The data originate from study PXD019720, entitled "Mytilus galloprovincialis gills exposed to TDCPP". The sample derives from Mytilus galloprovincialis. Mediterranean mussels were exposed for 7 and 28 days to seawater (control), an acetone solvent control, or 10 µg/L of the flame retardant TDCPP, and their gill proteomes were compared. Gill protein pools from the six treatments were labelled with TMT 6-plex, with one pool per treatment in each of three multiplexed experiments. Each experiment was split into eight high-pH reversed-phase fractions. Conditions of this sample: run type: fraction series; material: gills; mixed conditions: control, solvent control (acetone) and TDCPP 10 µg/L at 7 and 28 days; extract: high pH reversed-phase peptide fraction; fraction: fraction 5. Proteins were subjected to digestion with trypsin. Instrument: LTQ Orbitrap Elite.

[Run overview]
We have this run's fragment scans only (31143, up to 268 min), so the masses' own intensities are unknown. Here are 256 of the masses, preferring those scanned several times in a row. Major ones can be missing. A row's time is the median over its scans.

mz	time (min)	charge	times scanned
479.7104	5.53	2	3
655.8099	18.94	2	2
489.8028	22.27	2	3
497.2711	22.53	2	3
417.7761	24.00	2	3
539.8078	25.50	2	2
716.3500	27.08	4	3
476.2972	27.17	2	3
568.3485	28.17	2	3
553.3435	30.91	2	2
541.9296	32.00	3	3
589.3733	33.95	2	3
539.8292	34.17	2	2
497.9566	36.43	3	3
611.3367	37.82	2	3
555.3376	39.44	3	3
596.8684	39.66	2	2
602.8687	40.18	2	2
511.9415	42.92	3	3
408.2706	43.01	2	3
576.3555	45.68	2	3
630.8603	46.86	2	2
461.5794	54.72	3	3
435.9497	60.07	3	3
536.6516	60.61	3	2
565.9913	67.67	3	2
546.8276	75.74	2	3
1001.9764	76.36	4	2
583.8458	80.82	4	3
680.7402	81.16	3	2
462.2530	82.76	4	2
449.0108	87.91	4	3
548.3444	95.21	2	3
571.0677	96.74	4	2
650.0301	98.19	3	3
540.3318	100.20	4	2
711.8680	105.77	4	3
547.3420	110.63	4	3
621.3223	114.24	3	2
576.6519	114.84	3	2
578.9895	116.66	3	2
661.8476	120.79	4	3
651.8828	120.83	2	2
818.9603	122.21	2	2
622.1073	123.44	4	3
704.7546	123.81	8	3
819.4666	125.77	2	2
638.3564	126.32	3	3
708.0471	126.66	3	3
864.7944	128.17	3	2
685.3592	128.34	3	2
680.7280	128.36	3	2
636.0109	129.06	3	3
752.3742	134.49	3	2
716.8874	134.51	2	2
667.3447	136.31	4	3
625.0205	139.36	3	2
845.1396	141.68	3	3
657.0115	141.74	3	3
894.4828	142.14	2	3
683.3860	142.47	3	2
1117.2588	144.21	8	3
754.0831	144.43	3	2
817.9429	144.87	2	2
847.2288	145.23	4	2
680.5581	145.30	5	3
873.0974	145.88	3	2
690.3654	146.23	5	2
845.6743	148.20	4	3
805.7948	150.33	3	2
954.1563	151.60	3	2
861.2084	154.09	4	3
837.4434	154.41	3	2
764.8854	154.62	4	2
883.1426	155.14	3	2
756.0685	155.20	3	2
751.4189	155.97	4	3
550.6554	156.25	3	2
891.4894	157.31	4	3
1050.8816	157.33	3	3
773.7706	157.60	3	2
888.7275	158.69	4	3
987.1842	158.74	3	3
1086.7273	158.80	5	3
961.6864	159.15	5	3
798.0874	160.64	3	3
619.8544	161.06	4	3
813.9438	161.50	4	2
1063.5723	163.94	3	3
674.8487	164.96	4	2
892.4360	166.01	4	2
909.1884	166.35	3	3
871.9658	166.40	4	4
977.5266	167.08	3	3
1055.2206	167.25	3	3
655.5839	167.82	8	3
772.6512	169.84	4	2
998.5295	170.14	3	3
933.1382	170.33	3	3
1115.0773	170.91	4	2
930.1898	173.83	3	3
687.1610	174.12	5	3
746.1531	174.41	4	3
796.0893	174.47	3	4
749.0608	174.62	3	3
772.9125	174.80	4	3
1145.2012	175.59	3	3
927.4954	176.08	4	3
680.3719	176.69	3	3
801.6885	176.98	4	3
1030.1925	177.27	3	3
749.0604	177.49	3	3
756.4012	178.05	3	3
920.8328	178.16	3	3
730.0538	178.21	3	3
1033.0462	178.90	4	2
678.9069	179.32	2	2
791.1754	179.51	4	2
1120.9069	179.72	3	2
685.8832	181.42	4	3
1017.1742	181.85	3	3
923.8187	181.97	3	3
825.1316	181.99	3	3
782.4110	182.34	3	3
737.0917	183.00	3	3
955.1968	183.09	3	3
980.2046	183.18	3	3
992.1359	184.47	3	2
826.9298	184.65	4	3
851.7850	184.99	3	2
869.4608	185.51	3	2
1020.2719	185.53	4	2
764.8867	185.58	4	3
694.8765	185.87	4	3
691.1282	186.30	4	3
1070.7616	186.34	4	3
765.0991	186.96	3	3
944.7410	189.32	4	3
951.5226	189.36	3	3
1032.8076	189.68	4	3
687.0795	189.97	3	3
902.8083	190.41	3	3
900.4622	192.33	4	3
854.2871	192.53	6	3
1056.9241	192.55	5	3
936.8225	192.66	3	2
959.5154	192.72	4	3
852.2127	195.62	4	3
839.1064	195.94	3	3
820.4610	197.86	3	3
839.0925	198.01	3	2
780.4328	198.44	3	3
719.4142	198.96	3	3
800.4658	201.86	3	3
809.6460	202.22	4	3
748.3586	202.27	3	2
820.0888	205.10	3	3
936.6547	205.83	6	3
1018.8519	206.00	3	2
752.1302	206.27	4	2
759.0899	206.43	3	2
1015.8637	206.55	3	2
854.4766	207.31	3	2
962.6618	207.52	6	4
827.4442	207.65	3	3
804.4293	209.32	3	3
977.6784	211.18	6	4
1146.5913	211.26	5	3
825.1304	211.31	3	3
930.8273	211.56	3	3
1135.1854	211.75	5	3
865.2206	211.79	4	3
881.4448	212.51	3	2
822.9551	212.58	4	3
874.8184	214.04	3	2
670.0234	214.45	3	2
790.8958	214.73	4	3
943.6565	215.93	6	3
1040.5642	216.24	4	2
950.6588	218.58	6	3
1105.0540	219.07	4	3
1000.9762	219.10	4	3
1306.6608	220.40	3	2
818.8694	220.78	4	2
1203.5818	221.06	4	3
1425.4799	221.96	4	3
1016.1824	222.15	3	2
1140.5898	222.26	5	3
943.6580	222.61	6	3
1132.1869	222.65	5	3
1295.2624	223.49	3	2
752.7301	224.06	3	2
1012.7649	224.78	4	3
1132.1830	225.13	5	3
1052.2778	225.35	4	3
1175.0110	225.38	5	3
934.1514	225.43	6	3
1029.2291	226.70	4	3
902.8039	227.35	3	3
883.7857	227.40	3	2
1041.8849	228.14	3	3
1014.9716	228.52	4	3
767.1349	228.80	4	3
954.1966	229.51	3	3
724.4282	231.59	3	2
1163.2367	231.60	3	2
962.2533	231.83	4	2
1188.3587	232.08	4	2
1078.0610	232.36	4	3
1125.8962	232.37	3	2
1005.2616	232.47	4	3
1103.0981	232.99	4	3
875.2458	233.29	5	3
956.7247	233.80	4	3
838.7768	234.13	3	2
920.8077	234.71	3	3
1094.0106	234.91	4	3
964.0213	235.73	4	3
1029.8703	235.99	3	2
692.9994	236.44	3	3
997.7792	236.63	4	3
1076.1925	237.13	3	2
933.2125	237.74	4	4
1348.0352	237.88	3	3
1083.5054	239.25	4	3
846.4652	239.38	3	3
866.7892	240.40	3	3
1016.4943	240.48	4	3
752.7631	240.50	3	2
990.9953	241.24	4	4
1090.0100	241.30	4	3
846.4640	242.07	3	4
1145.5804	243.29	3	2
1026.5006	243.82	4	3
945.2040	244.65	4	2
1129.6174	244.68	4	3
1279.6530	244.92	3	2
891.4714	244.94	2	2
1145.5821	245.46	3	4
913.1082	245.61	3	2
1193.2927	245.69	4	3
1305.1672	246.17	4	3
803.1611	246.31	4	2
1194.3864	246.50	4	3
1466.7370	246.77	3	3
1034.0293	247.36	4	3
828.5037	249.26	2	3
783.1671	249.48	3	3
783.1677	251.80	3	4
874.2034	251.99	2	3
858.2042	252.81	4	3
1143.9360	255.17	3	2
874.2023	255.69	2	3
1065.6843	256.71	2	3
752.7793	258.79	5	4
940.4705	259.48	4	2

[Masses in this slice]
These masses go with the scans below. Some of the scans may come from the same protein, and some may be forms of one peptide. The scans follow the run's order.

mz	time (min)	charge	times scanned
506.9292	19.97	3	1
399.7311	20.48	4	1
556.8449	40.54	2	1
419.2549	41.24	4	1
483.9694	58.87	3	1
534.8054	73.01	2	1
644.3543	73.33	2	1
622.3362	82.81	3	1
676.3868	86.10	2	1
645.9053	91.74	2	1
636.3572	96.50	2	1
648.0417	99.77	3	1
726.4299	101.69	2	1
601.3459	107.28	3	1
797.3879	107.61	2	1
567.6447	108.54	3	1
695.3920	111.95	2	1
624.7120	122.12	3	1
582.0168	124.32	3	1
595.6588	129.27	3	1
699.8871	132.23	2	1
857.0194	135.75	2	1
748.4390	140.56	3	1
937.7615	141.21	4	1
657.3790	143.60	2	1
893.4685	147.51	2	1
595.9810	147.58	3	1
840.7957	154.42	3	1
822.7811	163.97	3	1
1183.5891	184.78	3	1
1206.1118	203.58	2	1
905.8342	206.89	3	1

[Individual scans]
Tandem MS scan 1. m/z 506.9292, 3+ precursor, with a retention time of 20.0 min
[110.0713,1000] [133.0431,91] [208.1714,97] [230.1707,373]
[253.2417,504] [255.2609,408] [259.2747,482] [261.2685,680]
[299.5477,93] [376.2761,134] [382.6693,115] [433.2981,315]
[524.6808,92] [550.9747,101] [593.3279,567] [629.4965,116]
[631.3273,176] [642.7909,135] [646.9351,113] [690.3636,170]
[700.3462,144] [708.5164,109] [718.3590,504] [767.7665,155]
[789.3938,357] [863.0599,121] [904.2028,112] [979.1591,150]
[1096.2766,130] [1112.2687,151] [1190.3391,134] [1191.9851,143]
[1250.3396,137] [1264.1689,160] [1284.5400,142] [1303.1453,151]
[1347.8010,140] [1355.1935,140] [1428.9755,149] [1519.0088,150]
Rank 1: [TMT6plex]-SQEGSAHC[Carbamidomethyl]GK[TMT6plex]
Confidence in the match: 99%
From: C2H2-type domain-containing protein (MGAL_10B043576, A0A8B6FRE1)
Peak labels: 110.07 immonium H | 133.04 immonium C(cam) | 230.17 whole tag | 376.28 y1 | 433.30 y2 | 593.33 y3 | 631.33 b4 | 690.36 a5 | 700.35 b5-H2O | 718.36 b5 | 789.39 b6

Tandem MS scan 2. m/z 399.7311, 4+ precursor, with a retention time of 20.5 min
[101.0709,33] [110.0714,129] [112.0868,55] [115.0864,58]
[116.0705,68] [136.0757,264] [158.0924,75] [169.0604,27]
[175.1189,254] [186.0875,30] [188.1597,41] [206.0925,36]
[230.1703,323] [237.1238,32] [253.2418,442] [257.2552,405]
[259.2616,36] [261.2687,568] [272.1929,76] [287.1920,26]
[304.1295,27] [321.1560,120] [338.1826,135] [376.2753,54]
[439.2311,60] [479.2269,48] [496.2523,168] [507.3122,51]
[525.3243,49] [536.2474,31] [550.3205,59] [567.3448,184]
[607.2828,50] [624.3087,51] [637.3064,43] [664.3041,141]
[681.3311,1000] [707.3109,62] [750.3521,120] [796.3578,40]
Rank 1: [TMT6plex]-GK[TMT6plex]RN[Deamidated]GQGTYR
Confidence in the match: 90%
From: Radial spoke head 1 homolog (MGAL_10B001811, A0A8B6D4J4)
Peak labels: 101.07 immonium Q | 112.09 immonium R-NH3 | 136.08 immonium Y | 158.09 y1-NH3 | 175.12 y1 | 186.09 int. GQ | 230.17 whole tag | 287.19 b1 | 321.16 y2-NH3 | 338.18 y2 | 439.23 y3 | 479.23 y4-NH3 | 496.25 y4 | 607.28 y5-NH3 | 624.31 y5 | 664.30 y6-NH3 | 681.33 y6 | 796.36 y7

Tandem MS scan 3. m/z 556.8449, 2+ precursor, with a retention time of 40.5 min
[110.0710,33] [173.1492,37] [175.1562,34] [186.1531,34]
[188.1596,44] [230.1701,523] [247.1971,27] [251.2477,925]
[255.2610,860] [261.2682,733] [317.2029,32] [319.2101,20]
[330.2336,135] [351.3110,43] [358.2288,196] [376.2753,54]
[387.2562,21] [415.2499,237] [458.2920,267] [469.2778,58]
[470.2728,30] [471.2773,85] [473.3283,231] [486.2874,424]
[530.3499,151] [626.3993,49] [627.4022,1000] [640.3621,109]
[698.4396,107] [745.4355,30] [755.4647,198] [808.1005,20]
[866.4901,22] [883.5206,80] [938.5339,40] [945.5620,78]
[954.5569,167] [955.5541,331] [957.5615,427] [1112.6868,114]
Rank 1: [TMT6plex]-QGAPGPK[TMT6plex]
Confidence in the match: 99%
From: Collagen, type IV, alpha (MGAL_10B056450, A0A8B6EZ83)
Peak labels: 230.17 whole tag | 330.23 a1 | 358.23 b1 | 376.28 y1 | 387.26 a2 | 415.25 b2 | 458.29 a3 | 473.33 y2 | 486.29 b3 | 530.35 y3 | 627.40 y4 | 640.36 b5 | 698.44 y5 | 755.46 y6 | 1112.69 p

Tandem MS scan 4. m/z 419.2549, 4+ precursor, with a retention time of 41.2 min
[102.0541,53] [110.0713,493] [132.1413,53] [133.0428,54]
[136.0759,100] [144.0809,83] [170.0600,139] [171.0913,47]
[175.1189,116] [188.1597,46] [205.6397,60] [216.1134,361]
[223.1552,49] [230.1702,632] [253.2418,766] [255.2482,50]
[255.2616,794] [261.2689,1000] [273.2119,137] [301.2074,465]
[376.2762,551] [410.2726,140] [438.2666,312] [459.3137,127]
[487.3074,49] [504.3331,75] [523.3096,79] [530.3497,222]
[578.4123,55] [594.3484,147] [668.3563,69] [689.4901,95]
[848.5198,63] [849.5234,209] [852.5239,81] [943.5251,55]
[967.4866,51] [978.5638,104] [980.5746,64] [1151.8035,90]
Rank 1: [TMT6plex]-AHTEC[Carbamidomethyl]IK[TMT6plex]K[TMT6plex]
Confidence in the match: 98%
From: Uncharacterized protein (MGAL_10B014960, A0A8B6C4F2)
Peak labels: 102.05 immonium E | 110.07 immonium H | 133.04 immonium C(cam) | 230.17 whole tag | 273.21 a1 | 301.21 b1 | 376.28 y1 | 410.27 a2 | 438.27 b2 | 668.36 b4

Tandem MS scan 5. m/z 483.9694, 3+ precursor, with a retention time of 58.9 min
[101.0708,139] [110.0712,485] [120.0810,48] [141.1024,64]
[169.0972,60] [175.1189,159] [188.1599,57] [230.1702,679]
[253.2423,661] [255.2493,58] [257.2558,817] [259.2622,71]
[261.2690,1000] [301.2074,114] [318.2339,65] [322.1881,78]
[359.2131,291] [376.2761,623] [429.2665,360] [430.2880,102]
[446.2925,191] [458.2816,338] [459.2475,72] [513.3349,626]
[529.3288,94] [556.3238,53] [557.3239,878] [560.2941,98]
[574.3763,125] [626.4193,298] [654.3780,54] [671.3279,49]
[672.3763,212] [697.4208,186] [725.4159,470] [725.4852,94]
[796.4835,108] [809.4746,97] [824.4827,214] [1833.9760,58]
Rank 1: [TMT6plex]-AQQPAVIHK[TMT6plex]
Confidence in the match: 99%
From: small monomeric GTPase (MGAL_10B004323, A0A8B6BKG8)
Peak labels: 101.07 immonium Q | 110.07 immonium H | 141.10 int. PA-CO | 169.10 int. PA | 230.17 whole tag | 301.21 b1 | 376.28 y1 | 429.27 b2 | 513.33 y2 | 529.33 a3 | 557.32 b3 | 626.42 y3 | 654.38 b4 | 697.42 a5 | 725.42 b5 | 725.49 y4 | 796.48 a6 | 824.48 b6

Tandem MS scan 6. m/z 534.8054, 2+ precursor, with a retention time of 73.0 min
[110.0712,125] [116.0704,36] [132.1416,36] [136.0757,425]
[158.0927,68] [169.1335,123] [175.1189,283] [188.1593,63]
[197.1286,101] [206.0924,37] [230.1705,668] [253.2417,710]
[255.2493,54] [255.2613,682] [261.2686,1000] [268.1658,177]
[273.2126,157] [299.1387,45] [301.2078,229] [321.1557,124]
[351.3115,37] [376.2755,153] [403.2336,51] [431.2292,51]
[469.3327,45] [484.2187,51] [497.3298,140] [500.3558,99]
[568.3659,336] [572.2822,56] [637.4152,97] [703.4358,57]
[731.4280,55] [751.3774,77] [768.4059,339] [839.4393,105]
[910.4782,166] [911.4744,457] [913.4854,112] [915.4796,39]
Rank 1: [TMT6plex]-APVAYYR
Confidence in the match: 98%
From: Collagen, type IV, alpha (MGAL_10B056450, A0A8B6EZ83)
Peak labels: 136.08 immonium Y | 158.09 y1-NH3 | 175.12 y1 | 230.17 whole tag | 268.17 int. PVA | 273.21 a1 | 301.21 b1 | 321.16 y2-NH3 | 431.23 int. PVAY | 469.33 a3 | 484.22 y3-NH3 | 497.33 b3 | 568.37 b4 | 572.28 y4 | 703.44 a5 | 731.43 b5 | 751.38 y6-NH3 | 768.41 y6

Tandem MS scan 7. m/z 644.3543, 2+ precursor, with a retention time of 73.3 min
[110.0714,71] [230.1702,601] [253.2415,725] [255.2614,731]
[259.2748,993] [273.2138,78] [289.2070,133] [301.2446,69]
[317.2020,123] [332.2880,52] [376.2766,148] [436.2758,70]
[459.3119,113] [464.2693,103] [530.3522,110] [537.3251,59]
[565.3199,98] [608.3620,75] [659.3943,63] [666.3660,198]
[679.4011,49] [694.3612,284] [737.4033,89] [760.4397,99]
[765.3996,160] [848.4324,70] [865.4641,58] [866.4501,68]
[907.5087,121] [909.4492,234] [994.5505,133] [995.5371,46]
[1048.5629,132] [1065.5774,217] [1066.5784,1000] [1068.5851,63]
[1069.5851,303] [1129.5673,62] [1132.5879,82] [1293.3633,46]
Rank 1: [TMT6plex]-SFTEAM[Oxidation]K[TMT6plex]
Confidence in the match: 90%
From: Enolase (MGAL_10B060766, A0A8B6C2P9)
Peak labels: 230.17 whole tag | 289.21 a1 | 317.20 b1 | 376.28 y1 | 436.28 a2 | 459.31 y2-CH4SO | 464.27 b2 | 530.35 y3-CH4SO | 537.33 a3 | 565.32 b3 | 659.39 y4-CH4SO | 666.37 a4 | 694.36 b4 | 737.40 a5 | 760.44 y5-CH4SO | 765.40 b5 | 848.43 b6-CH4SO | 907.51 y6-CH4SO

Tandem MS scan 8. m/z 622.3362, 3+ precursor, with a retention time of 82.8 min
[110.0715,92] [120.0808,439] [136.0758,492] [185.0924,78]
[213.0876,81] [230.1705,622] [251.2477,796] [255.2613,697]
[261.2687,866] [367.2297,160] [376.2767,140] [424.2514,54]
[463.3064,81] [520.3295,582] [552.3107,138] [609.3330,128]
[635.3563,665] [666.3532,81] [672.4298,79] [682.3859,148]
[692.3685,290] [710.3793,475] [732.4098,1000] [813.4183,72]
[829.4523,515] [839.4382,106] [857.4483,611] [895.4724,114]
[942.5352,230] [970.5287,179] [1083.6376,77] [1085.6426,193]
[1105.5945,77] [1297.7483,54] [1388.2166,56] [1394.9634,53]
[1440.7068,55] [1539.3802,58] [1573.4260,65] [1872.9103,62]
Rank 1: [TMT6plex]-HGQGTFIYPDGSK[TMT6plex]
Confidence in the match: 99%
From: Radial spoke head 1 homolog (MGAL_10B001811, A0A8B6D4J4)
Peak labels: 110.07 immonium H | 120.08 immonium F | 136.08 immonium Y | 185.09 int. PD-CO | 213.09 int. PD | 230.17 whole tag | 367.23 b1 | 376.28 y1 | 424.25 b2 | 463.31 y2 | 520.33 y3 | 552.31 b3 | 609.33 b4 | 635.36 y4 | 682.39 a5 | 692.37 b5-H2O | 710.38 b5 | 732.41 y5 | 829.45 a6 | 839.44 b6-H2O | 857.45 b6 | 895.47 y6 | 942.54 a7 | 970.53 b7

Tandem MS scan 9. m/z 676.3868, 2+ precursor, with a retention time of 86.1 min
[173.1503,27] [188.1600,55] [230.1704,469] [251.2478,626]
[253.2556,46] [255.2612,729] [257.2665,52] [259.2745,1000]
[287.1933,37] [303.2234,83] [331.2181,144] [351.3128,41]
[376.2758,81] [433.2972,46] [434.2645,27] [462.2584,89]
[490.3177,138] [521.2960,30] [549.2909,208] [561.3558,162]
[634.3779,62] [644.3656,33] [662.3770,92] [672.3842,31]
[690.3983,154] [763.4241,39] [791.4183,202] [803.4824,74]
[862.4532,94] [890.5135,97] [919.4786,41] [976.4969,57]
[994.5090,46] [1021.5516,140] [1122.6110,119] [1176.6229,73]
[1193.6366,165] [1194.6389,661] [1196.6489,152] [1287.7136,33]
Rank 1: [TMT6plex]-TMSIEAGGK[TMT6plex]
Confidence in the match: 99%
From: Acyl-coenzyme A oxidase (MGAL_10B014494, A0A8B6F498)
Peak labels: 230.17 whole tag | 303.22 a1 | 331.22 b1 | 376.28 y1 | 433.30 y2 | 434.26 a2 | 462.26 b2 | 490.32 y3 | 521.30 a3 | 549.29 b3 | 561.36 y4 | 634.38 a4 | 644.37 b4-H2O | 662.38 b4 | 672.38 y5-H2O | 690.40 y5 | 763.42 a5 | 791.42 b5 | 803.48 y6 | 862.45 b6 | 890.51 y7 | 919.48 b7 | 976.50 b8 | 1021.55 y8

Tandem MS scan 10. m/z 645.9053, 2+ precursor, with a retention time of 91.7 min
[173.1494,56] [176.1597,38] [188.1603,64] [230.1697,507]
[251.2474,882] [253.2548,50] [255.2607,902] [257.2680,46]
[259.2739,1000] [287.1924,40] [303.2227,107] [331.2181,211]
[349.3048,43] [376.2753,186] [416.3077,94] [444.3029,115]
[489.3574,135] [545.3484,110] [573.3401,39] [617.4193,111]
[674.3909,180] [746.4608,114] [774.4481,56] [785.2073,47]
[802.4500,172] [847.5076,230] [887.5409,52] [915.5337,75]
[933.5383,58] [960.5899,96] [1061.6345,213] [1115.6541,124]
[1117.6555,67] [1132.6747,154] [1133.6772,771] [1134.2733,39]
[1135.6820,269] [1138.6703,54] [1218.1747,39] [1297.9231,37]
Rank 1: [TMT6plex]-TITEQLK[TMT6plex]
Confidence in the match: 98%
From: Thioredoxin domain-containing protein 3 (MGAL_10B021546, A0A8B6BDL3)
Peak labels: 230.17 whole tag | 303.22 a1 | 331.22 b1 | 376.28 y1 | 416.31 a2 | 444.30 b2 | 489.36 y2 | 545.35 b3 | 617.42 y3 | 674.39 b4 | 746.46 y4 | 802.45 b5 | 847.51 y5 | 887.54 a6 | 915.53 b6 | 960.59 y6

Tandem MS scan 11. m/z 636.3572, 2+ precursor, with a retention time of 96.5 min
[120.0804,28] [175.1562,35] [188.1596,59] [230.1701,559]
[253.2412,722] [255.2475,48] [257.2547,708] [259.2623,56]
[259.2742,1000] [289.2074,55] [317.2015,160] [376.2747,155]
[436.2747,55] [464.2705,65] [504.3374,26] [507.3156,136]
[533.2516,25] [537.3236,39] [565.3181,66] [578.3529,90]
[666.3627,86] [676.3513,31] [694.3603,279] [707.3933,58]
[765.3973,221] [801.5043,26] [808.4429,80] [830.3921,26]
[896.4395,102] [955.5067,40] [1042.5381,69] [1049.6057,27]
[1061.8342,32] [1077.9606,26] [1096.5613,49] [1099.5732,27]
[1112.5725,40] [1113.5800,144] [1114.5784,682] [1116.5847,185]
Compared with scan 7, the neutral mass is about 15.99 Da lighter. Recurring here: scan 7's b1, b2, b3, b4, b5 and y1.
Rank 1: [TMT6plex]-SFTEAMK[TMT6plex]
Confidence in the match: 99%
From: Enolase (MGAL_10B060766, A0A8B6C2P9)
Peak labels: 120.08 immonium F | 230.17 whole tag | 289.21 a1 | 317.20 b1 | 376.27 y1 | 436.27 a2 | 464.27 b2 | 507.32 y2 | 537.32 a3 | 565.32 b3 | 578.35 y3 | 666.36 a4 | 676.35 b4-H2O | 694.36 b4 | 707.39 y4 | 765.40 b5 | 808.44 y5 | 896.44 b6 | 955.51 y6

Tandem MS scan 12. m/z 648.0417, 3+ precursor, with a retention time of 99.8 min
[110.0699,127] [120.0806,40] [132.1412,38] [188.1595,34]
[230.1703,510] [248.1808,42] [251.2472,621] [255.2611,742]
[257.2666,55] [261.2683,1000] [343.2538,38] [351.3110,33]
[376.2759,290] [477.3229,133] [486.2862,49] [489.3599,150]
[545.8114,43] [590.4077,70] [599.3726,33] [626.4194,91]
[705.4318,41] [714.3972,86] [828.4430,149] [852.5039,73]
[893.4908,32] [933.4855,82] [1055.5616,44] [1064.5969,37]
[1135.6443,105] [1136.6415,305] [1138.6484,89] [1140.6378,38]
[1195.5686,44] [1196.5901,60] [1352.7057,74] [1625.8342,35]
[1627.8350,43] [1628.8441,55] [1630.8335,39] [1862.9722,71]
Rank 1: [TMT6plex]-K[TMT6plex]GETTDFDITK[TMT6plex]
Confidence in the match: 90%
From: mitogen-activated protein kinase kinase (MGAL_10B034566, A0A0C5PIY5)
Peak labels: 120.08 immonium F | 230.17 whole tag | 376.28 y1 | 477.32 y2 | 545.81 b6++ | 590.41 y3 | 705.43 y4 | 852.50 y5 | 1352.71 b8

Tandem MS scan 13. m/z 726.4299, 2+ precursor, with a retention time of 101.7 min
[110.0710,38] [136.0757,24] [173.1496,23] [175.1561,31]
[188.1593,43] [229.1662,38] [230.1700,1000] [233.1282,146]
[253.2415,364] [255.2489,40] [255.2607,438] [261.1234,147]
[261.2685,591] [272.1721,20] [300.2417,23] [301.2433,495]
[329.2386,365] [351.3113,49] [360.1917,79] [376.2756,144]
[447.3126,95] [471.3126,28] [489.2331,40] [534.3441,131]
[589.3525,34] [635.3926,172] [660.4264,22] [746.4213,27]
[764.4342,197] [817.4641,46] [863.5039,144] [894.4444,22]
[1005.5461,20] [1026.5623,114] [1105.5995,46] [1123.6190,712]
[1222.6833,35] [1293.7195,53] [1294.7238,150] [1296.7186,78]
Rank 1: [TMT6plex]-VPYVETSAK[TMT6plex]
Confidence in the match: 99%
From: small monomeric GTPase (MGAL_10B004323, A0A8B6BKG8)
Peak labels: 136.08 immonium Y | 230.17 whole tag | 233.13 int. PY-CO | 261.12 int. PY | 301.24 a1 | 329.24 b1 | 360.19 int. PYV | 376.28 y1 | 447.31 y2 | 489.23 int. PYVE | 534.34 y3 | 589.35 b3 | 635.39 y4 | 746.42 y5-H2O | 764.43 y5 | 817.46 b5 | 863.50 y6 | 1005.55 b7 | 1026.56 y7 | 1105.60 y8-H2O | 1123.62 y8

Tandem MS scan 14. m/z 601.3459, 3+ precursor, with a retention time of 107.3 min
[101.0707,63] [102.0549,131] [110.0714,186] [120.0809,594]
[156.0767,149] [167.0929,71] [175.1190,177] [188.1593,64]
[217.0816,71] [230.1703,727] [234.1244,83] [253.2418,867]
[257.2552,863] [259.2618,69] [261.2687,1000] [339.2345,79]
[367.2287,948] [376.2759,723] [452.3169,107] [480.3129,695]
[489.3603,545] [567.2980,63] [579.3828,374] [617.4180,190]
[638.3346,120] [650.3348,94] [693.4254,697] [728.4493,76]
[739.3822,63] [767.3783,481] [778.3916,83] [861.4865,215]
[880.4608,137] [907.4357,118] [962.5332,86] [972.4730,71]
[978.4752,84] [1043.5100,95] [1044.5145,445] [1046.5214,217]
Rank 1: [TMT6plex]-HIVNFTDEQLK[TMT6plex]
Confidence in the match: 99%
From: Uncharacterized protein (MGAL_10B046618, A0A8B6EAN8)
Peak labels: 101.07 immonium Q | 102.05 immonium E | 110.07 immonium H | 120.08 immonium F | 217.08 int. TD | 230.17 whole tag | 339.23 a1 | 367.23 b1 | 376.28 y1 | 452.32 a2 | 480.31 b2 | 489.36 y2 | 579.38 b3 | 617.42 y3 | 693.43 b4 | 728.45 y4-H2O | 861.49 y5 | 962.53 y6

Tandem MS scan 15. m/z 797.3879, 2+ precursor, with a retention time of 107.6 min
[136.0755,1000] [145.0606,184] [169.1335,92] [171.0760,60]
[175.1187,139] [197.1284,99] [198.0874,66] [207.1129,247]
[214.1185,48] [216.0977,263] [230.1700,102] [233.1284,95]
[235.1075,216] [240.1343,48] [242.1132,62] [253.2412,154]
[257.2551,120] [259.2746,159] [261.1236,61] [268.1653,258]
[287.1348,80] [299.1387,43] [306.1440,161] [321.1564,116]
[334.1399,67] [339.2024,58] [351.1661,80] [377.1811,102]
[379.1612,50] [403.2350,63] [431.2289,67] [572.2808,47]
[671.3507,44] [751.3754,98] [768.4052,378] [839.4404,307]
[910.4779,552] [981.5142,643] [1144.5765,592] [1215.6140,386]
Compared with scan 6, the neutral mass is about 525.16 Da heavier. Shared peaks include scan 6's y1, y4 and y6.
Rank 1: SGAYAYAAAPVAYYR
Confidence in the match: 99%
From: Collagen, type IV, alpha (MGAL_10B056450, A0A8B6EZ83)
Peak labels: 136.08 immonium Y | 145.06 b2 | 169.13 int. PV-CO | 175.12 y1 | 197.13 int. PV | 198.09 b3-H2O | 207.11 int. AY-CO | 214.12 int. AAA | 216.10 b3 | 235.11 int. AY | 240.13 int. AAP | 268.17 int. APV | 306.14 int. AYA | 321.16 y2-NH3 | 339.20 int. AAPV | 351.17 a4 | 377.18 int. AYAA | 379.16 b4 | 431.23 int. PVAY | 572.28 y4 | 671.35 y5 | 751.38 y6-NH3 | 768.41 y6 | 839.44 y7 | 910.48 y8 | 981.51 y9 | 1144.58 y10 | 1215.61 y11

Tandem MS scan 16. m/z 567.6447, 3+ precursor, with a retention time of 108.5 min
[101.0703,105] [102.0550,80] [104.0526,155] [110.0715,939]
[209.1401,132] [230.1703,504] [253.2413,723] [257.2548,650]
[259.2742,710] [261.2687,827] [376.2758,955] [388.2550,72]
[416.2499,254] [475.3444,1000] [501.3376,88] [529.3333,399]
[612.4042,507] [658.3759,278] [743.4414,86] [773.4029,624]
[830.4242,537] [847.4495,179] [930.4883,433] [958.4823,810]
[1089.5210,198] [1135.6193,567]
Rank 1: [TMT6plex]-WIEDGQMHVK[TMT6plex]
Confidence in the match: 99%
From: Fatty acid-binding protein 7, brain (MGAL_10B070918, A0A8B6CDJ8)
Peak labels: 101.07 immonium Q | 102.06 immonium E | 104.05 immonium M | 110.07 immonium H | 230.17 whole tag | 376.28 y1 | 388.26 a1 | 416.25 b1 | 475.34 y2 | 501.34 a2 | 529.33 b2 | 612.40 y3 | 658.38 b3 | 743.44 y4 | 773.40 b4 | 830.42 b5 | 930.49 a6 | 958.48 b6 | 1089.52 b7

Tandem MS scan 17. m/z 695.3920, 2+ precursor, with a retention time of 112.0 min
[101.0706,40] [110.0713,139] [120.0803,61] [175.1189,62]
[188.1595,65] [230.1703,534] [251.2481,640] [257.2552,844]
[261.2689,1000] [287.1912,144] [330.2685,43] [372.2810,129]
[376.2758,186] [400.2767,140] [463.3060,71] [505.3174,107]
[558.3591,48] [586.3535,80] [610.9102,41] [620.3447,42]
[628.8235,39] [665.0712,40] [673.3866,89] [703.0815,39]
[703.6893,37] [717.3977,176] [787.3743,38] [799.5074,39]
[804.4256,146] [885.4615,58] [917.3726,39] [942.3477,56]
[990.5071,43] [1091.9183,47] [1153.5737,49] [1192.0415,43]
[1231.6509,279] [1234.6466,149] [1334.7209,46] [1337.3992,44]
Rank 1: [TMT6plex]-GIWSPDEK[TMT6plex]
Confidence in the match: 99%
From: Solute carrier family 1 (Glial high affinity glutamate transporter), member 3 (MGAL_10B075882, A0A8B6GLD9)
Peak labels: 230.17 whole tag | 287.19 b1 | 372.28 a2 | 376.28 y1 | 400.28 b2 | 505.32 y2 | 558.36 a3 | 586.35 b3 | 620.34 y3 | 673.39 b4 | 717.40 y4 | 804.43 y5 | 885.46 b6 | 990.51 y6

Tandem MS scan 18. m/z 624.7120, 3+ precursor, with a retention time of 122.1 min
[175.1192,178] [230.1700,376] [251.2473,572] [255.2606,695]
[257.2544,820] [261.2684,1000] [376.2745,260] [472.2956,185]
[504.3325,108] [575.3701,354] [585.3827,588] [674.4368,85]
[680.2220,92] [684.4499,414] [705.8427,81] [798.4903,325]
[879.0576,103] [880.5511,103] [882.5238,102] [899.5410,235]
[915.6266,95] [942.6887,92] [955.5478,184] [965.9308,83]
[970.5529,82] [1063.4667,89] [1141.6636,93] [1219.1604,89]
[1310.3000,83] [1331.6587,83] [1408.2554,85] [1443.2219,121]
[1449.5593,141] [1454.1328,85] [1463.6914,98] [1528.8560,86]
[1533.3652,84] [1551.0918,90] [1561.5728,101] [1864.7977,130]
Rank 1: [TMT6plex]-ELIVNTPTTVAQK[TMT6plex]
Confidence in the match: 99%
From: Acyl-coenzyme A oxidase (MGAL_10B014494, A0A8B6F498)
Peak labels: 230.17 whole tag | 376.27 y1 | 472.30 b2 | 504.33 y2 | 575.37 y3 | 585.38 b3 | 674.44 y4 | 684.45 b4 | 798.49 b5 | 899.54 b6

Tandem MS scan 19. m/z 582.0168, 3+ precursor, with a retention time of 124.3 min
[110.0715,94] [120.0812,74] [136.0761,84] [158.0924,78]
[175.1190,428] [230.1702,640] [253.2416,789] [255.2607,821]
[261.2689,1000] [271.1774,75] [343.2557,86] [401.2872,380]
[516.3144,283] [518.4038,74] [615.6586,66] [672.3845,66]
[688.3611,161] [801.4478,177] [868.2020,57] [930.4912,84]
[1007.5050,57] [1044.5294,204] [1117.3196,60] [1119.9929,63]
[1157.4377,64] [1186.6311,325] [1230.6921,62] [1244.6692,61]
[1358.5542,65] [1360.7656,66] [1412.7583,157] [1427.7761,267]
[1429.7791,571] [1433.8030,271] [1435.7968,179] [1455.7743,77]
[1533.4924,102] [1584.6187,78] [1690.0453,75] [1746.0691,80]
Rank 1: [TMT6plex]-LK[TMT6plex]NELGDDLLR
Confidence in the match: 99%
From: Thioredoxin domain-containing protein 3 (MGAL_10B021546, A0A8B6BDL3)
Peak labels: 158.09 y1-NH3 | 175.12 y1 | 230.17 whole tag | 271.18 y2-NH3 | 343.26 b1 | 401.29 y3 | 516.31 y4 | 672.38 b8++ | 688.36 y6 | 801.45 y7 | 930.49 y8 | 1044.53 y9

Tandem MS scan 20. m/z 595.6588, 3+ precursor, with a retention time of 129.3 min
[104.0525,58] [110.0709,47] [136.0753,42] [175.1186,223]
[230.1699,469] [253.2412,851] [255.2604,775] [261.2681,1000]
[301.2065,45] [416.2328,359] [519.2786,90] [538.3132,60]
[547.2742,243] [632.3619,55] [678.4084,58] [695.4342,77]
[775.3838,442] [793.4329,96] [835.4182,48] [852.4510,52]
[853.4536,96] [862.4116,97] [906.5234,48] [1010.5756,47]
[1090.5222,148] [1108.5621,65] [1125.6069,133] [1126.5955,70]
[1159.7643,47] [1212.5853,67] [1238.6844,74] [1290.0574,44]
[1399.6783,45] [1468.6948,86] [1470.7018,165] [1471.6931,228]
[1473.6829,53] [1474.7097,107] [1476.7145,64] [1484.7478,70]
Rank 1: [TMT6plex]-ADMIDSLDK[TMT6plex]YR
Confidence in the match: 99%
From: Thioredoxin domain-containing protein 3 (MGAL_10B021546, A0A8B6BDL3)
Peak labels: 104.05 immonium M | 136.08 immonium Y | 175.12 y1 | 230.17 whole tag | 301.21 b1 | 416.23 b2 | 519.28 a3 | 547.27 b3 | 678.41 y3-NH3 | 695.43 y3 | 775.38 b5 | 793.43 y4-NH3 | 862.41 b6 | 906.52 y5-NH3 | 1010.58 y6 | 1090.52 b8 | 1108.56 y7-NH3 | 1125.61 y7 | 1238.68 y8 | 1484.75 y10

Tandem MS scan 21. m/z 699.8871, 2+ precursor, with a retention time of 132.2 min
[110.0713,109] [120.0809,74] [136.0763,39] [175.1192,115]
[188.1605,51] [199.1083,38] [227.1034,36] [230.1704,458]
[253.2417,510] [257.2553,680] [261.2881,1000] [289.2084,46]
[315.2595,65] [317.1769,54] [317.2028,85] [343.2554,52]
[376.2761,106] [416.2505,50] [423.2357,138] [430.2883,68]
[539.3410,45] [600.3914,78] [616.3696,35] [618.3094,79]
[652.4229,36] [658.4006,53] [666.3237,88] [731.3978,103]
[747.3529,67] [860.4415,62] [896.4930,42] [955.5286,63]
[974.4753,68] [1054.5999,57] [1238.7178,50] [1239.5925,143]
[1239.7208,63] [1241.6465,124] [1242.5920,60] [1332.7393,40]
Rank 1: [TMT6plex]-SWDELYK[TMT6plex]
Confidence in the match: 90%
From: Uncharacterized protein (AM593_08289, A0A3L5TQ22)
Peak labels: 136.08 immonium Y | 230.17 whole tag | 289.21 a1 | 317.20 b1 | 376.28 y1 | 539.34 y2 | 618.31 b3 | 652.42 y3 | 747.35 b4 | 860.44 b5 | 896.49 y5

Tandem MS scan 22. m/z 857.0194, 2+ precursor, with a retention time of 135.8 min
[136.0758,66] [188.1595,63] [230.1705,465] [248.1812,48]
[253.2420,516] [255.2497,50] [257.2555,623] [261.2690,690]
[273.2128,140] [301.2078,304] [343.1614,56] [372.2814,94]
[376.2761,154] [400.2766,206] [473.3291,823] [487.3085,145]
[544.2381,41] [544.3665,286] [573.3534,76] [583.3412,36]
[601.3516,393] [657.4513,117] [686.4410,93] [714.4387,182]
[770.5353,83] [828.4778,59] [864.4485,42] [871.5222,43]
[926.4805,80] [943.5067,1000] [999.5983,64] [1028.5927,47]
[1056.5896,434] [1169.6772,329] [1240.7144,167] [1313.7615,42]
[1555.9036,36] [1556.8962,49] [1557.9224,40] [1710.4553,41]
Rank 1: [TMT6plex]-AVSNINDIIAPK[TMT6plex]
Confidence in the match: 99%
From: Enolase (MGAL_10B060766, A0A8B6C2P9)
Peak labels: 230.17 whole tag | 273.21 a1 | 301.21 b1 | 343.16 int. IND | 372.28 a2 | 376.28 y1 | 400.28 b2 | 473.33 y2 | 487.31 b3 | 544.37 y3 | 573.35 a4 | 583.34 b4-H2O | 601.35 b4 | 657.45 y4 | 686.44 a5 | 714.44 b5 | 770.54 y5 | 828.48 b6 | 926.48 b7-NH3 | 943.51 b7 | 999.60 y7 | 1028.59 a8 | 1056.59 b8 | 1169.68 b9 | 1240.71 b10 | 1313.76 y10

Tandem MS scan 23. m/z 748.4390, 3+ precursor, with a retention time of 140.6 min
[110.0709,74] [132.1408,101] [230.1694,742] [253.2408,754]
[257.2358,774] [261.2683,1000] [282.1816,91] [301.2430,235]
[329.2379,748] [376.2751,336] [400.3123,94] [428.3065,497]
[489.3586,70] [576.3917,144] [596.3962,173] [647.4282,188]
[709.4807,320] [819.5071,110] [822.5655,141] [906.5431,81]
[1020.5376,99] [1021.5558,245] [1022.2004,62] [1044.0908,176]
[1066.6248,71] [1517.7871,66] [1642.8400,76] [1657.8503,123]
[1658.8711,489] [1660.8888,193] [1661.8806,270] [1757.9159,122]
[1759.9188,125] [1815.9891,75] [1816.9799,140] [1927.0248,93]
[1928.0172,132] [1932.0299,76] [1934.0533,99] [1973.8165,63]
Rank 1: [TMT6plex]-VVPALLEDRDSATASLK[TMT6plex]
Confidence in the match: 99%
From: Uncharacterized protein (MGAL_10B014960, A0A8B6C4F2)
Peak labels: 230.17 whole tag | 282.18 int. PAL | 301.24 a1 | 329.24 b1 | 376.28 y1 | 400.31 a2 | 428.31 b2 | 489.36 y2 | 576.39 y3 | 596.40 b4 | 647.43 y4 | 709.48 b5 | 819.51 y6 | 822.57 b6 | 906.54 y7 | 1066.62 b8 | 1517.79 y12-NH3 | 1815.99 y15 | 1816.98 y15 iso1

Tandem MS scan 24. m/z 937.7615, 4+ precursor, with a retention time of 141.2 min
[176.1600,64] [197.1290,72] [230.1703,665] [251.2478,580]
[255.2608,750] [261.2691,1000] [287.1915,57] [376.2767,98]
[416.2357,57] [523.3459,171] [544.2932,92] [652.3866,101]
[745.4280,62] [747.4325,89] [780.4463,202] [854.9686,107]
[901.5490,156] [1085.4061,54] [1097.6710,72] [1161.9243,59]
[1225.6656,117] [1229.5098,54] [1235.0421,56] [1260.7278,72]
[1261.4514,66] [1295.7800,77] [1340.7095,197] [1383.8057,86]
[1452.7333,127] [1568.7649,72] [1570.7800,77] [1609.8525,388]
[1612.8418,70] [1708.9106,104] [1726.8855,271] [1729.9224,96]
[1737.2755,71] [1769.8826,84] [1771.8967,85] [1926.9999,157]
Rank 1: [TMT6plex]-GEQK[TMT6plex]PVYFSDVITVNDDSGTK[TMT6plex]QEFK[TMT6plex]
Confidence in the match: 99%
From: Uncharacterized protein (MGAL_10B025050, A0A8B6DXL8)
Peak labels: 230.17 whole tag | 287.19 b1 | 376.28 y1 | 416.24 b2 | 523.35 y2 | 544.29 b3 | 652.39 y3 | 780.45 y4 | 854.97 b11++ | 901.55 b4 | 1097.67 b6 | 1260.73 b7 | 1295.78 y7 | 1609.85 b10 | 1612.84 y10 | 1708.91 b11 | 1726.89 y11 | 1927.00 y13

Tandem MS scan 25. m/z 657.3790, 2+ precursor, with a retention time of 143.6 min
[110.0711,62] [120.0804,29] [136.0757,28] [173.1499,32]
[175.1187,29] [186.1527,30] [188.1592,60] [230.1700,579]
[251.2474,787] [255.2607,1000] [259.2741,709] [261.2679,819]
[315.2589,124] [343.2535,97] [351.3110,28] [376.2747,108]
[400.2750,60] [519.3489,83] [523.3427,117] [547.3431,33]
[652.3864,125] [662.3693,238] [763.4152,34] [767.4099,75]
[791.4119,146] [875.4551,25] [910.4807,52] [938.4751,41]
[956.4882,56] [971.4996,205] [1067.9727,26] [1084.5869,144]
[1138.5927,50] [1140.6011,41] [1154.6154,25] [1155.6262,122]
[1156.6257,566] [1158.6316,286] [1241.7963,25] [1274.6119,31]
Rank 1: [TMT6plex]-LGFDEFK[TMT6plex]
Confidence in the match: 99%
From: non-specific serine/threonine protein kinase (MGAL_10B068449, A0A8B6CMY8)
Peak labels: 120.08 immonium F | 230.17 whole tag | 315.26 a1 | 343.25 b1 | 376.27 y1 | 400.28 b2 | 519.35 a3 | 523.34 y2 | 547.34 b3 | 652.39 y3 | 662.37 b4 | 763.42 a5 | 767.41 y4 | 791.41 b5 | 910.48 a6 | 938.48 b6 | 971.50 y6

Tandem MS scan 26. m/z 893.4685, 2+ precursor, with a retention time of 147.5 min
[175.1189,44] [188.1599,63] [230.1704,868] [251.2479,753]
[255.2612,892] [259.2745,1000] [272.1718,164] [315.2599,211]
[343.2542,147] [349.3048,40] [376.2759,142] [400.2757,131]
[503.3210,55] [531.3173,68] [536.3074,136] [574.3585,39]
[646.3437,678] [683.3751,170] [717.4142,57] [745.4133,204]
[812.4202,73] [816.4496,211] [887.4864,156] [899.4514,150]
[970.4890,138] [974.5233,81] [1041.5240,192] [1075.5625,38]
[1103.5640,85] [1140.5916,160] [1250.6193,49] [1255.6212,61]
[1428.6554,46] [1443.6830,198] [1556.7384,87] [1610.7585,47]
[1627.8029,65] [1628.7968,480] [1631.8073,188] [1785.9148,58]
Rank 1: [TMT6plex]-IGMDVAASEFC[Carbamidomethyl]K[TMT6plex]
Confidence in the match: 99%
From: Enolase (MGAL_10B060766, A0A8B6C2P9)
Peak labels: 230.17 whole tag | 315.26 a1 | 343.25 b1 | 376.28 y1 | 400.28 b2 | 503.32 a3 | 531.32 b3 | 536.31 y2 | 646.34 b4 | 683.38 y3 | 717.41 a5 | 745.41 b5 | 812.42 y4 | 816.45 b6 | 887.49 b7 | 899.45 y5 | 970.49 y6 | 974.52 b8 | 1041.52 y7 | 1075.56 a9 | 1103.56 b9 | 1140.59 y8 | 1250.62 b10 | 1255.62 y9 | 1443.68 y11

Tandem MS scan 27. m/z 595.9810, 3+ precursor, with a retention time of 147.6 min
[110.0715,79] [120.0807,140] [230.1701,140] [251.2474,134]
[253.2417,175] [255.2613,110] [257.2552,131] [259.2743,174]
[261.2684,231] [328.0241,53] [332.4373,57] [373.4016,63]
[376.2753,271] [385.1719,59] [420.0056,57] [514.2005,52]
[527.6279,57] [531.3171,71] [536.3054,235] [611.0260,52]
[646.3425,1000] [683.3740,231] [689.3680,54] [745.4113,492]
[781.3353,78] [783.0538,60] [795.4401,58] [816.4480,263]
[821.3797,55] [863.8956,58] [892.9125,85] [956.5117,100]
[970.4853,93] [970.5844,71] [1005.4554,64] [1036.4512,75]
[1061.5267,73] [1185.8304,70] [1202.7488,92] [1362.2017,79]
The same neutral mass as scan 26, at another charge and at about the same time. Recurring here: scan 26's b3, b4, b5, b6, y1, y2, y3 and y6.
Rank 1: [TMT6plex]-IGMDVAASEFC[Carbamidomethyl]K[TMT6plex]
Confidence in the match: 99%
From: Enolase (MGAL_10B060766, A0A8B6C2P9)
Peak labels: 120.08 immonium F | 230.17 whole tag | 376.28 y1 | 531.32 b3 | 536.31 y2 | 646.34 b4 | 683.37 y3 | 745.41 b5 | 816.45 b6 | 956.51 b8-H2O | 970.49 y6

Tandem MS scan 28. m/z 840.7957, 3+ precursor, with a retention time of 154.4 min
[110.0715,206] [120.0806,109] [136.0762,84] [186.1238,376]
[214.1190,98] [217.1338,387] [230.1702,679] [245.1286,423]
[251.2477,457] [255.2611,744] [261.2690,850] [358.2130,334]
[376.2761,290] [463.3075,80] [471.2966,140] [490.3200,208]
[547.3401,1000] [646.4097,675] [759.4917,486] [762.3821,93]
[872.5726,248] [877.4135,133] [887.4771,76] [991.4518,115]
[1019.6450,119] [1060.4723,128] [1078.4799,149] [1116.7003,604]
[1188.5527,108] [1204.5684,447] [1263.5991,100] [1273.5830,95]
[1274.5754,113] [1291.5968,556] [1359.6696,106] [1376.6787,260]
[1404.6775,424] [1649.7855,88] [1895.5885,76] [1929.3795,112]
Rank 1: NVNSDK[TMT6plex]SDDSIPFLLVGNK[TMT6plex]
Confidence in the match: 99%
From: small monomeric GTPase (MGAL_10B004323, A0A8B6BKG8)
Peak labels: 120.08 immonium F | 186.12 a2 | 214.12 b2 | 217.13 int. PF-CO | 230.17 whole tag | 245.13 int. PF | 358.21 int. IPF | 376.28 y1 | 471.30 int. IPFL | 490.32 y2 | 547.34 y3 | 646.41 y4 | 759.49 y5 | 872.57 y6 | 887.48 b6 | 1019.65 y7 | 1116.70 y8 | 1204.57 b9 | 1263.60 a10 | 1273.58 b10-H2O | 1274.58 b10-NH3 | 1291.60 b10 | 1376.68 a11 | 1404.68 b11

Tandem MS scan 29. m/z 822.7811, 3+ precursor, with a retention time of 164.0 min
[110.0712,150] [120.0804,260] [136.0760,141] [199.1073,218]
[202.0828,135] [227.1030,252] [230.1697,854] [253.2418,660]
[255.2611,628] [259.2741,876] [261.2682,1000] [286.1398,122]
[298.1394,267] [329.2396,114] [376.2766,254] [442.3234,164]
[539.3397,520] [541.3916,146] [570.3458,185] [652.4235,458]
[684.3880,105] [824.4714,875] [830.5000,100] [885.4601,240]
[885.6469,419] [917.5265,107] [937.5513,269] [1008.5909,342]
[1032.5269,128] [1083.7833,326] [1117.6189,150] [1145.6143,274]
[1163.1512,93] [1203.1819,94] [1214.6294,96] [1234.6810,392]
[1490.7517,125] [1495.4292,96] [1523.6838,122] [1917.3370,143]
Rank 1: NSNPK[TMT6plex]DFLSPEALGDLYK[TMT6plex]
Confidence in the match: 99%
From: Enolase (MGAL_10B060766, A0A8B6C2P9)
Peak labels: 120.08 immonium F | 136.08 immonium Y | 202.08 b2 | 230.17 whole tag | 286.14 int. LGD | 298.14 int. PEA | 376.28 y1 | 539.34 y2 | 570.35 int. PK[TMT6plex]D | 652.42 y3 | 684.39 int. NPK[TMT6plex]D | 824.47 y5 | 830.50 int. PK[TMT6plex]DFL | 885.46 b6 | 917.53 int. PK[TMT6plex]DFLS | 937.55 y6 | 1008.59 y7 | 1032.53 b7 | 1117.62 a8 | 1145.61 b8 | 1214.63 b9-H2O | 1234.68 y9

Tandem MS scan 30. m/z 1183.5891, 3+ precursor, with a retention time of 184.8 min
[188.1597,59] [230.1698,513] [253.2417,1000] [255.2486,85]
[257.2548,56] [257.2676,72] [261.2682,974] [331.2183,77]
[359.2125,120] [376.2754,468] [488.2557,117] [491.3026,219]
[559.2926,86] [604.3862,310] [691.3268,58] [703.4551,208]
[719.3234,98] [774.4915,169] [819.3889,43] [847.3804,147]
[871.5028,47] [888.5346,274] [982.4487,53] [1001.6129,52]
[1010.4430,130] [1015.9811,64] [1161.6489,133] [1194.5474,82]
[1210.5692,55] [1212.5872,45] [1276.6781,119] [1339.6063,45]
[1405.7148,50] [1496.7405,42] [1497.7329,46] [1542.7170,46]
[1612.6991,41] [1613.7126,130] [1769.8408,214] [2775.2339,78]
Rank 1: [TMT6plex]-EEAC[Carbamidomethyl]QYK[TMT6plex]EGTDFNLEDC[Carbamidomethyl]INAVIDK[TMT6plex]
Confidence in the match: 99%
From: Uncharacterized protein (AM593_04984, A0A3R5Q1G5)
Peak labels: 230.17 whole tag | 331.22 a1 | 359.21 b1 | 376.28 y1 | 488.26 b2 | 491.30 y2 | 559.29 b3 | 604.39 y3 | 691.33 a4 | 703.46 y4 | 719.32 b4 | 774.49 y5 | 819.39 a5 | 847.38 b5 | 871.50 y6-NH3 | 888.53 y6 | 982.45 a6 | 1001.61 y7 | 1010.44 b6 | 1015.98 b13++ | 1161.65 y8 | 1194.55 b16++ | 1276.68 y9 | 1405.71 y10 | 1496.74 b8 | 1497.73 b8 iso1 | 1769.84 b11

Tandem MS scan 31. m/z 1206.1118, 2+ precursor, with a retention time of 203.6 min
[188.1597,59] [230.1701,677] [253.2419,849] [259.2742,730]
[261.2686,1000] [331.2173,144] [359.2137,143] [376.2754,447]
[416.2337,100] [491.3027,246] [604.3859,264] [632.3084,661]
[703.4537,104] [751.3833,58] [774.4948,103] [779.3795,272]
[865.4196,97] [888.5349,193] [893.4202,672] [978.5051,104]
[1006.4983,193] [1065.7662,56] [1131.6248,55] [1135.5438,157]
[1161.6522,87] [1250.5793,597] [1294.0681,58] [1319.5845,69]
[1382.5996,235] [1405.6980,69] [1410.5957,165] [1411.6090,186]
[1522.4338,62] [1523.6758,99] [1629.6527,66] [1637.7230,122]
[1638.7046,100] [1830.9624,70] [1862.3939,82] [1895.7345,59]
Relative to scan 30, this peptide measures about 1137.54 Da lighter. Recurring here: that scan's y1, y2, y3, y4, y5, y6, y8 and y10. Moved by the same mass: that scan's b11 to 632.31 (b4 here).
Rank 1: [TMT6plex]-EGTDFNLEDC[Carbamidomethyl]INAVIDK[TMT6plex]
Confidence in the match: 99%
From: Uncharacterized protein (AM593_04984, A0A3R5Q1G5)
Peak labels: 230.17 whole tag | 331.22 a1 | 359.21 b1 | 376.28 y1 | 416.23 b2 | 491.30 y2 | 604.39 y3 | 632.31 b4 | 703.45 y4 | 751.38 y11-NH3++ | 774.49 y5 | 779.38 b5 | 865.42 a6 | 888.53 y6 | 893.42 b6 | 978.51 a7 | 1006.50 b7 | 1135.54 b8 | 1161.65 y8 | 1250.58 b9 | 1382.60 a10 | 1405.70 y10 | 1410.60 b10 | 1411.61 b10 iso1 | 1523.68 b11 | 1637.72 b12

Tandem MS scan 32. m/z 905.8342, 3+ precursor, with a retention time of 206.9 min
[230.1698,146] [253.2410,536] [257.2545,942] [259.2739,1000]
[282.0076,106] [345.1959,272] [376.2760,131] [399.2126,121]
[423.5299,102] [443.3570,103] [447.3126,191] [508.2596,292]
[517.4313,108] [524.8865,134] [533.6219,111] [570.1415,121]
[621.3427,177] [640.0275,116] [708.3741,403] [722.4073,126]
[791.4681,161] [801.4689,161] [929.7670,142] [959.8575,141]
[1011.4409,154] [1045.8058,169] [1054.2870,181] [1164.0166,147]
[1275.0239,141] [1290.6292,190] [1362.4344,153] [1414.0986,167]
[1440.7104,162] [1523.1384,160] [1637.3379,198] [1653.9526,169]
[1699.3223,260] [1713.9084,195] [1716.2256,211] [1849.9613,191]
Rank 1: [TMT6plex]-DYLSPEALGDLYK[TMT6plex]DMVAK[TMT6plex]
Confidence in the match: 90%
From: a variant or close relative of Enolase (MGAL_10B060766, A0A8B6C2P9)
Peak labels: 230.17 whole tag | 345.20 b1 | 376.28 y1 | 447.31 y2 | 508.26 b2 | 621.34 b3 | 708.37 b4 | 1290.63 b10

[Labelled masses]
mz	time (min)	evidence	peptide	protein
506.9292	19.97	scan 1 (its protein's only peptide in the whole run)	[TMT6plex]-SQEGSAHC[Carbamidomethyl]GK[TMT6plex]	C2H2-type domain-containing protein (A0A8B6FRE1) (rests on one peptide)
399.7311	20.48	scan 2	[TMT6plex]-GK[TMT6plex]RN[Deamidated]GQGTYR	Radial spoke head 1 homolog (A0A8B6D4J4)
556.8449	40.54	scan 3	[TMT6plex]-QGAPGPK[TMT6plex]	Collagen, type IV, alpha (A0A8B6EZ83)
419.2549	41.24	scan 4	[TMT6plex]-AHTEC[Carbamidomethyl]IK[TMT6plex]K[TMT6plex]	Uncharacterized protein (A0A8B6C4F2)
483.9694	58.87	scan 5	[TMT6plex]-AQQPAVIHK[TMT6plex]	small monomeric GTPase (A0A8B6BKG8)
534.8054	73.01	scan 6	[TMT6plex]-APVAYYR	Collagen, type IV, alpha (A0A8B6EZ83)
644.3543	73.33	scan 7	[TMT6plex]-SFTEAM[Oxidation]K[TMT6plex]	Enolase (A0A8B6C2P9)
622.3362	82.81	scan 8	[TMT6plex]-HGQGTFIYPDGSK[TMT6plex]	Radial spoke head 1 homolog (A0A8B6D4J4)
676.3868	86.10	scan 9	[TMT6plex]-TMSIEAGGK[TMT6plex]	Acyl-coenzyme A oxidase (A0A8B6F498)
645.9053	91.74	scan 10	[TMT6plex]-TITEQLK[TMT6plex]	Thioredoxin domain-containing protein 3 (A0A8B6BDL3)
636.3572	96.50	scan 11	[TMT6plex]-SFTEAMK[TMT6plex]	Enolase (A0A8B6C2P9)
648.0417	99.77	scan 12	[TMT6plex]-K[TMT6plex]GETTDFDITK[TMT6plex]	mitogen-activated protein kinase kinase (A0A0C5PIY5)
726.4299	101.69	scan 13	[TMT6plex]-VPYVETSAK[TMT6plex]	small monomeric GTPase (A0A8B6BKG8)
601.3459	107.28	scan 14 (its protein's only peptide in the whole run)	[TMT6plex]-HIVNFTDEQLK[TMT6plex]	Uncharacterized protein (A0A8B6EAN8) (rests on one peptide)
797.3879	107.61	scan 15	SGAYAYAAAPVAYYR	Collagen, type IV, alpha (A0A8B6EZ83)
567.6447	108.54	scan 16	[TMT6plex]-WIEDGQMHVK[TMT6plex]	Fatty acid-binding protein 7, brain (A0A8B6CDJ8)
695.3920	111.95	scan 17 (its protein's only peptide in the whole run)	[TMT6plex]-GIWSPDEK[TMT6plex]	Solute carrier family 1 (Glial high affinity glutamate transporter), member 3 (A0A8B6GLD9) (rests on one peptide)
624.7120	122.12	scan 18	[TMT6plex]-ELIVNTPTTVAQK[TMT6plex]	Acyl-coenzyme A oxidase (A0A8B6F498)
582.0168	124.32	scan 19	[TMT6plex]-LK[TMT6plex]NELGDDLLR	Thioredoxin domain-containing protein 3 (A0A8B6BDL3)
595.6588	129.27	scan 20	[TMT6plex]-ADMIDSLDK[TMT6plex]YR	Thioredoxin domain-containing protein 3 (A0A8B6BDL3)
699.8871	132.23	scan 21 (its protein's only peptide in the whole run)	[TMT6plex]-SWDELYK[TMT6plex]	Uncharacterized protein (A0A3L5TQ22) (rests on one peptide)
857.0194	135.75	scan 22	[TMT6plex]-AVSNINDIIAPK[TMT6plex]	Enolase (A0A8B6C2P9)
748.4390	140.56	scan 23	[TMT6plex]-VVPALLEDRDSATASLK[TMT6plex]	Uncharacterized protein (A0A8B6C4F2)
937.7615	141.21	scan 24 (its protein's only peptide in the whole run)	[TMT6plex]-GEQK[TMT6plex]PVYFSDVITVNDDSGTK[TMT6plex]QEFK[TMT6plex]	Uncharacterized protein (A0A8B6DXL8) (rests on one peptide)
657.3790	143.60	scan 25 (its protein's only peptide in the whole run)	[TMT6plex]-LGFDEFK[TMT6plex]	non-specific serine/threonine protein kinase (A0A8B6CMY8) (rests on one peptide)
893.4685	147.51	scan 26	[TMT6plex]-IGMDVAASEFC[Carbamidomethyl]K[TMT6plex]	Enolase (A0A8B6C2P9)
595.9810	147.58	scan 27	[TMT6plex]-IGMDVAASEFC[Carbamidomethyl]K[TMT6plex]	Enolase (A0A8B6C2P9)
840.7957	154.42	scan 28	NVNSDK[TMT6plex]SDDSIPFLLVGNK[TMT6plex]	small monomeric GTPase (A0A8B6BKG8)
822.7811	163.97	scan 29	NSNPK[TMT6plex]DFLSPEALGDLYK[TMT6plex]	Enolase (A0A8B6C2P9)
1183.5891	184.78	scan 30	[TMT6plex]-EEAC[Carbamidomethyl]QYK[TMT6plex]EGTDFNLEDC[Carbamidomethyl]INAVIDK[TMT6plex]	Uncharacterized protein (A0A3R5Q1G5)
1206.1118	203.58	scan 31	[TMT6plex]-EGTDFNLEDC[Carbamidomethyl]INAVIDK[TMT6plex]	Uncharacterized protein (A0A3R5Q1G5)
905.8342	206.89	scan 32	[TMT6plex]-DYLSPEALGDLYK[TMT6plex]DMVAK[TMT6plex]	a variant or close relative of Enolase (A0A8B6C2P9)

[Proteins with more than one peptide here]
- Scans 2 and 8: 2 peptides of Radial spoke head 1 homolog (MGAL_10B001811, A0A8B6D4J4). These scans cover residues 51-60 and 77-89 of its 307 residues.
- Scans 3, 6 and 15: 3 peptides of Collagen, type IV, alpha (MGAL_10B056450, A0A8B6EZ83). These scans cover residues 66-80 and 89-95 of its 292 residues.
- Scans 4 and 23: 2 peptides of Uncharacterized protein (MGAL_10B014960, A0A8B6C4F2). These scans cover residues 33-49 and 56-63 of its 118 residues.
- Scans 5, 13 and 28: 3 peptides of small monomeric GTPase (MGAL_10B004323, A0A8B6BKG8). These scans cover residues 6-14, 114-132 and 155-163 of its 207 residues.
- Scans 7, 11, 22, 26, 27, 29 and 32: 5 peptides of Enolase (MGAL_10B060766, A0A8B6C2P9) or of its close relatives.
- Scans 9 and 18: 2 peptides of Acyl-coenzyme A oxidase (MGAL_10B014494, A0A8B6F498). These scans cover residues 208-220 and 596-604 of its 655 residues.
- Scans 10, 19 and 20: 3 peptides of Thioredoxin domain-containing protein 3 (MGAL_10B021546, A0A8B6BDL3). These scans cover residues 82-92, 98-108 and 138-144 of its 212 residues.
- Scans 30 and 31: 2 peptides of Uncharacterized protein (AM593_04984, A0A3R5Q1G5). These scans cover residues 44-67 of its 175 residues.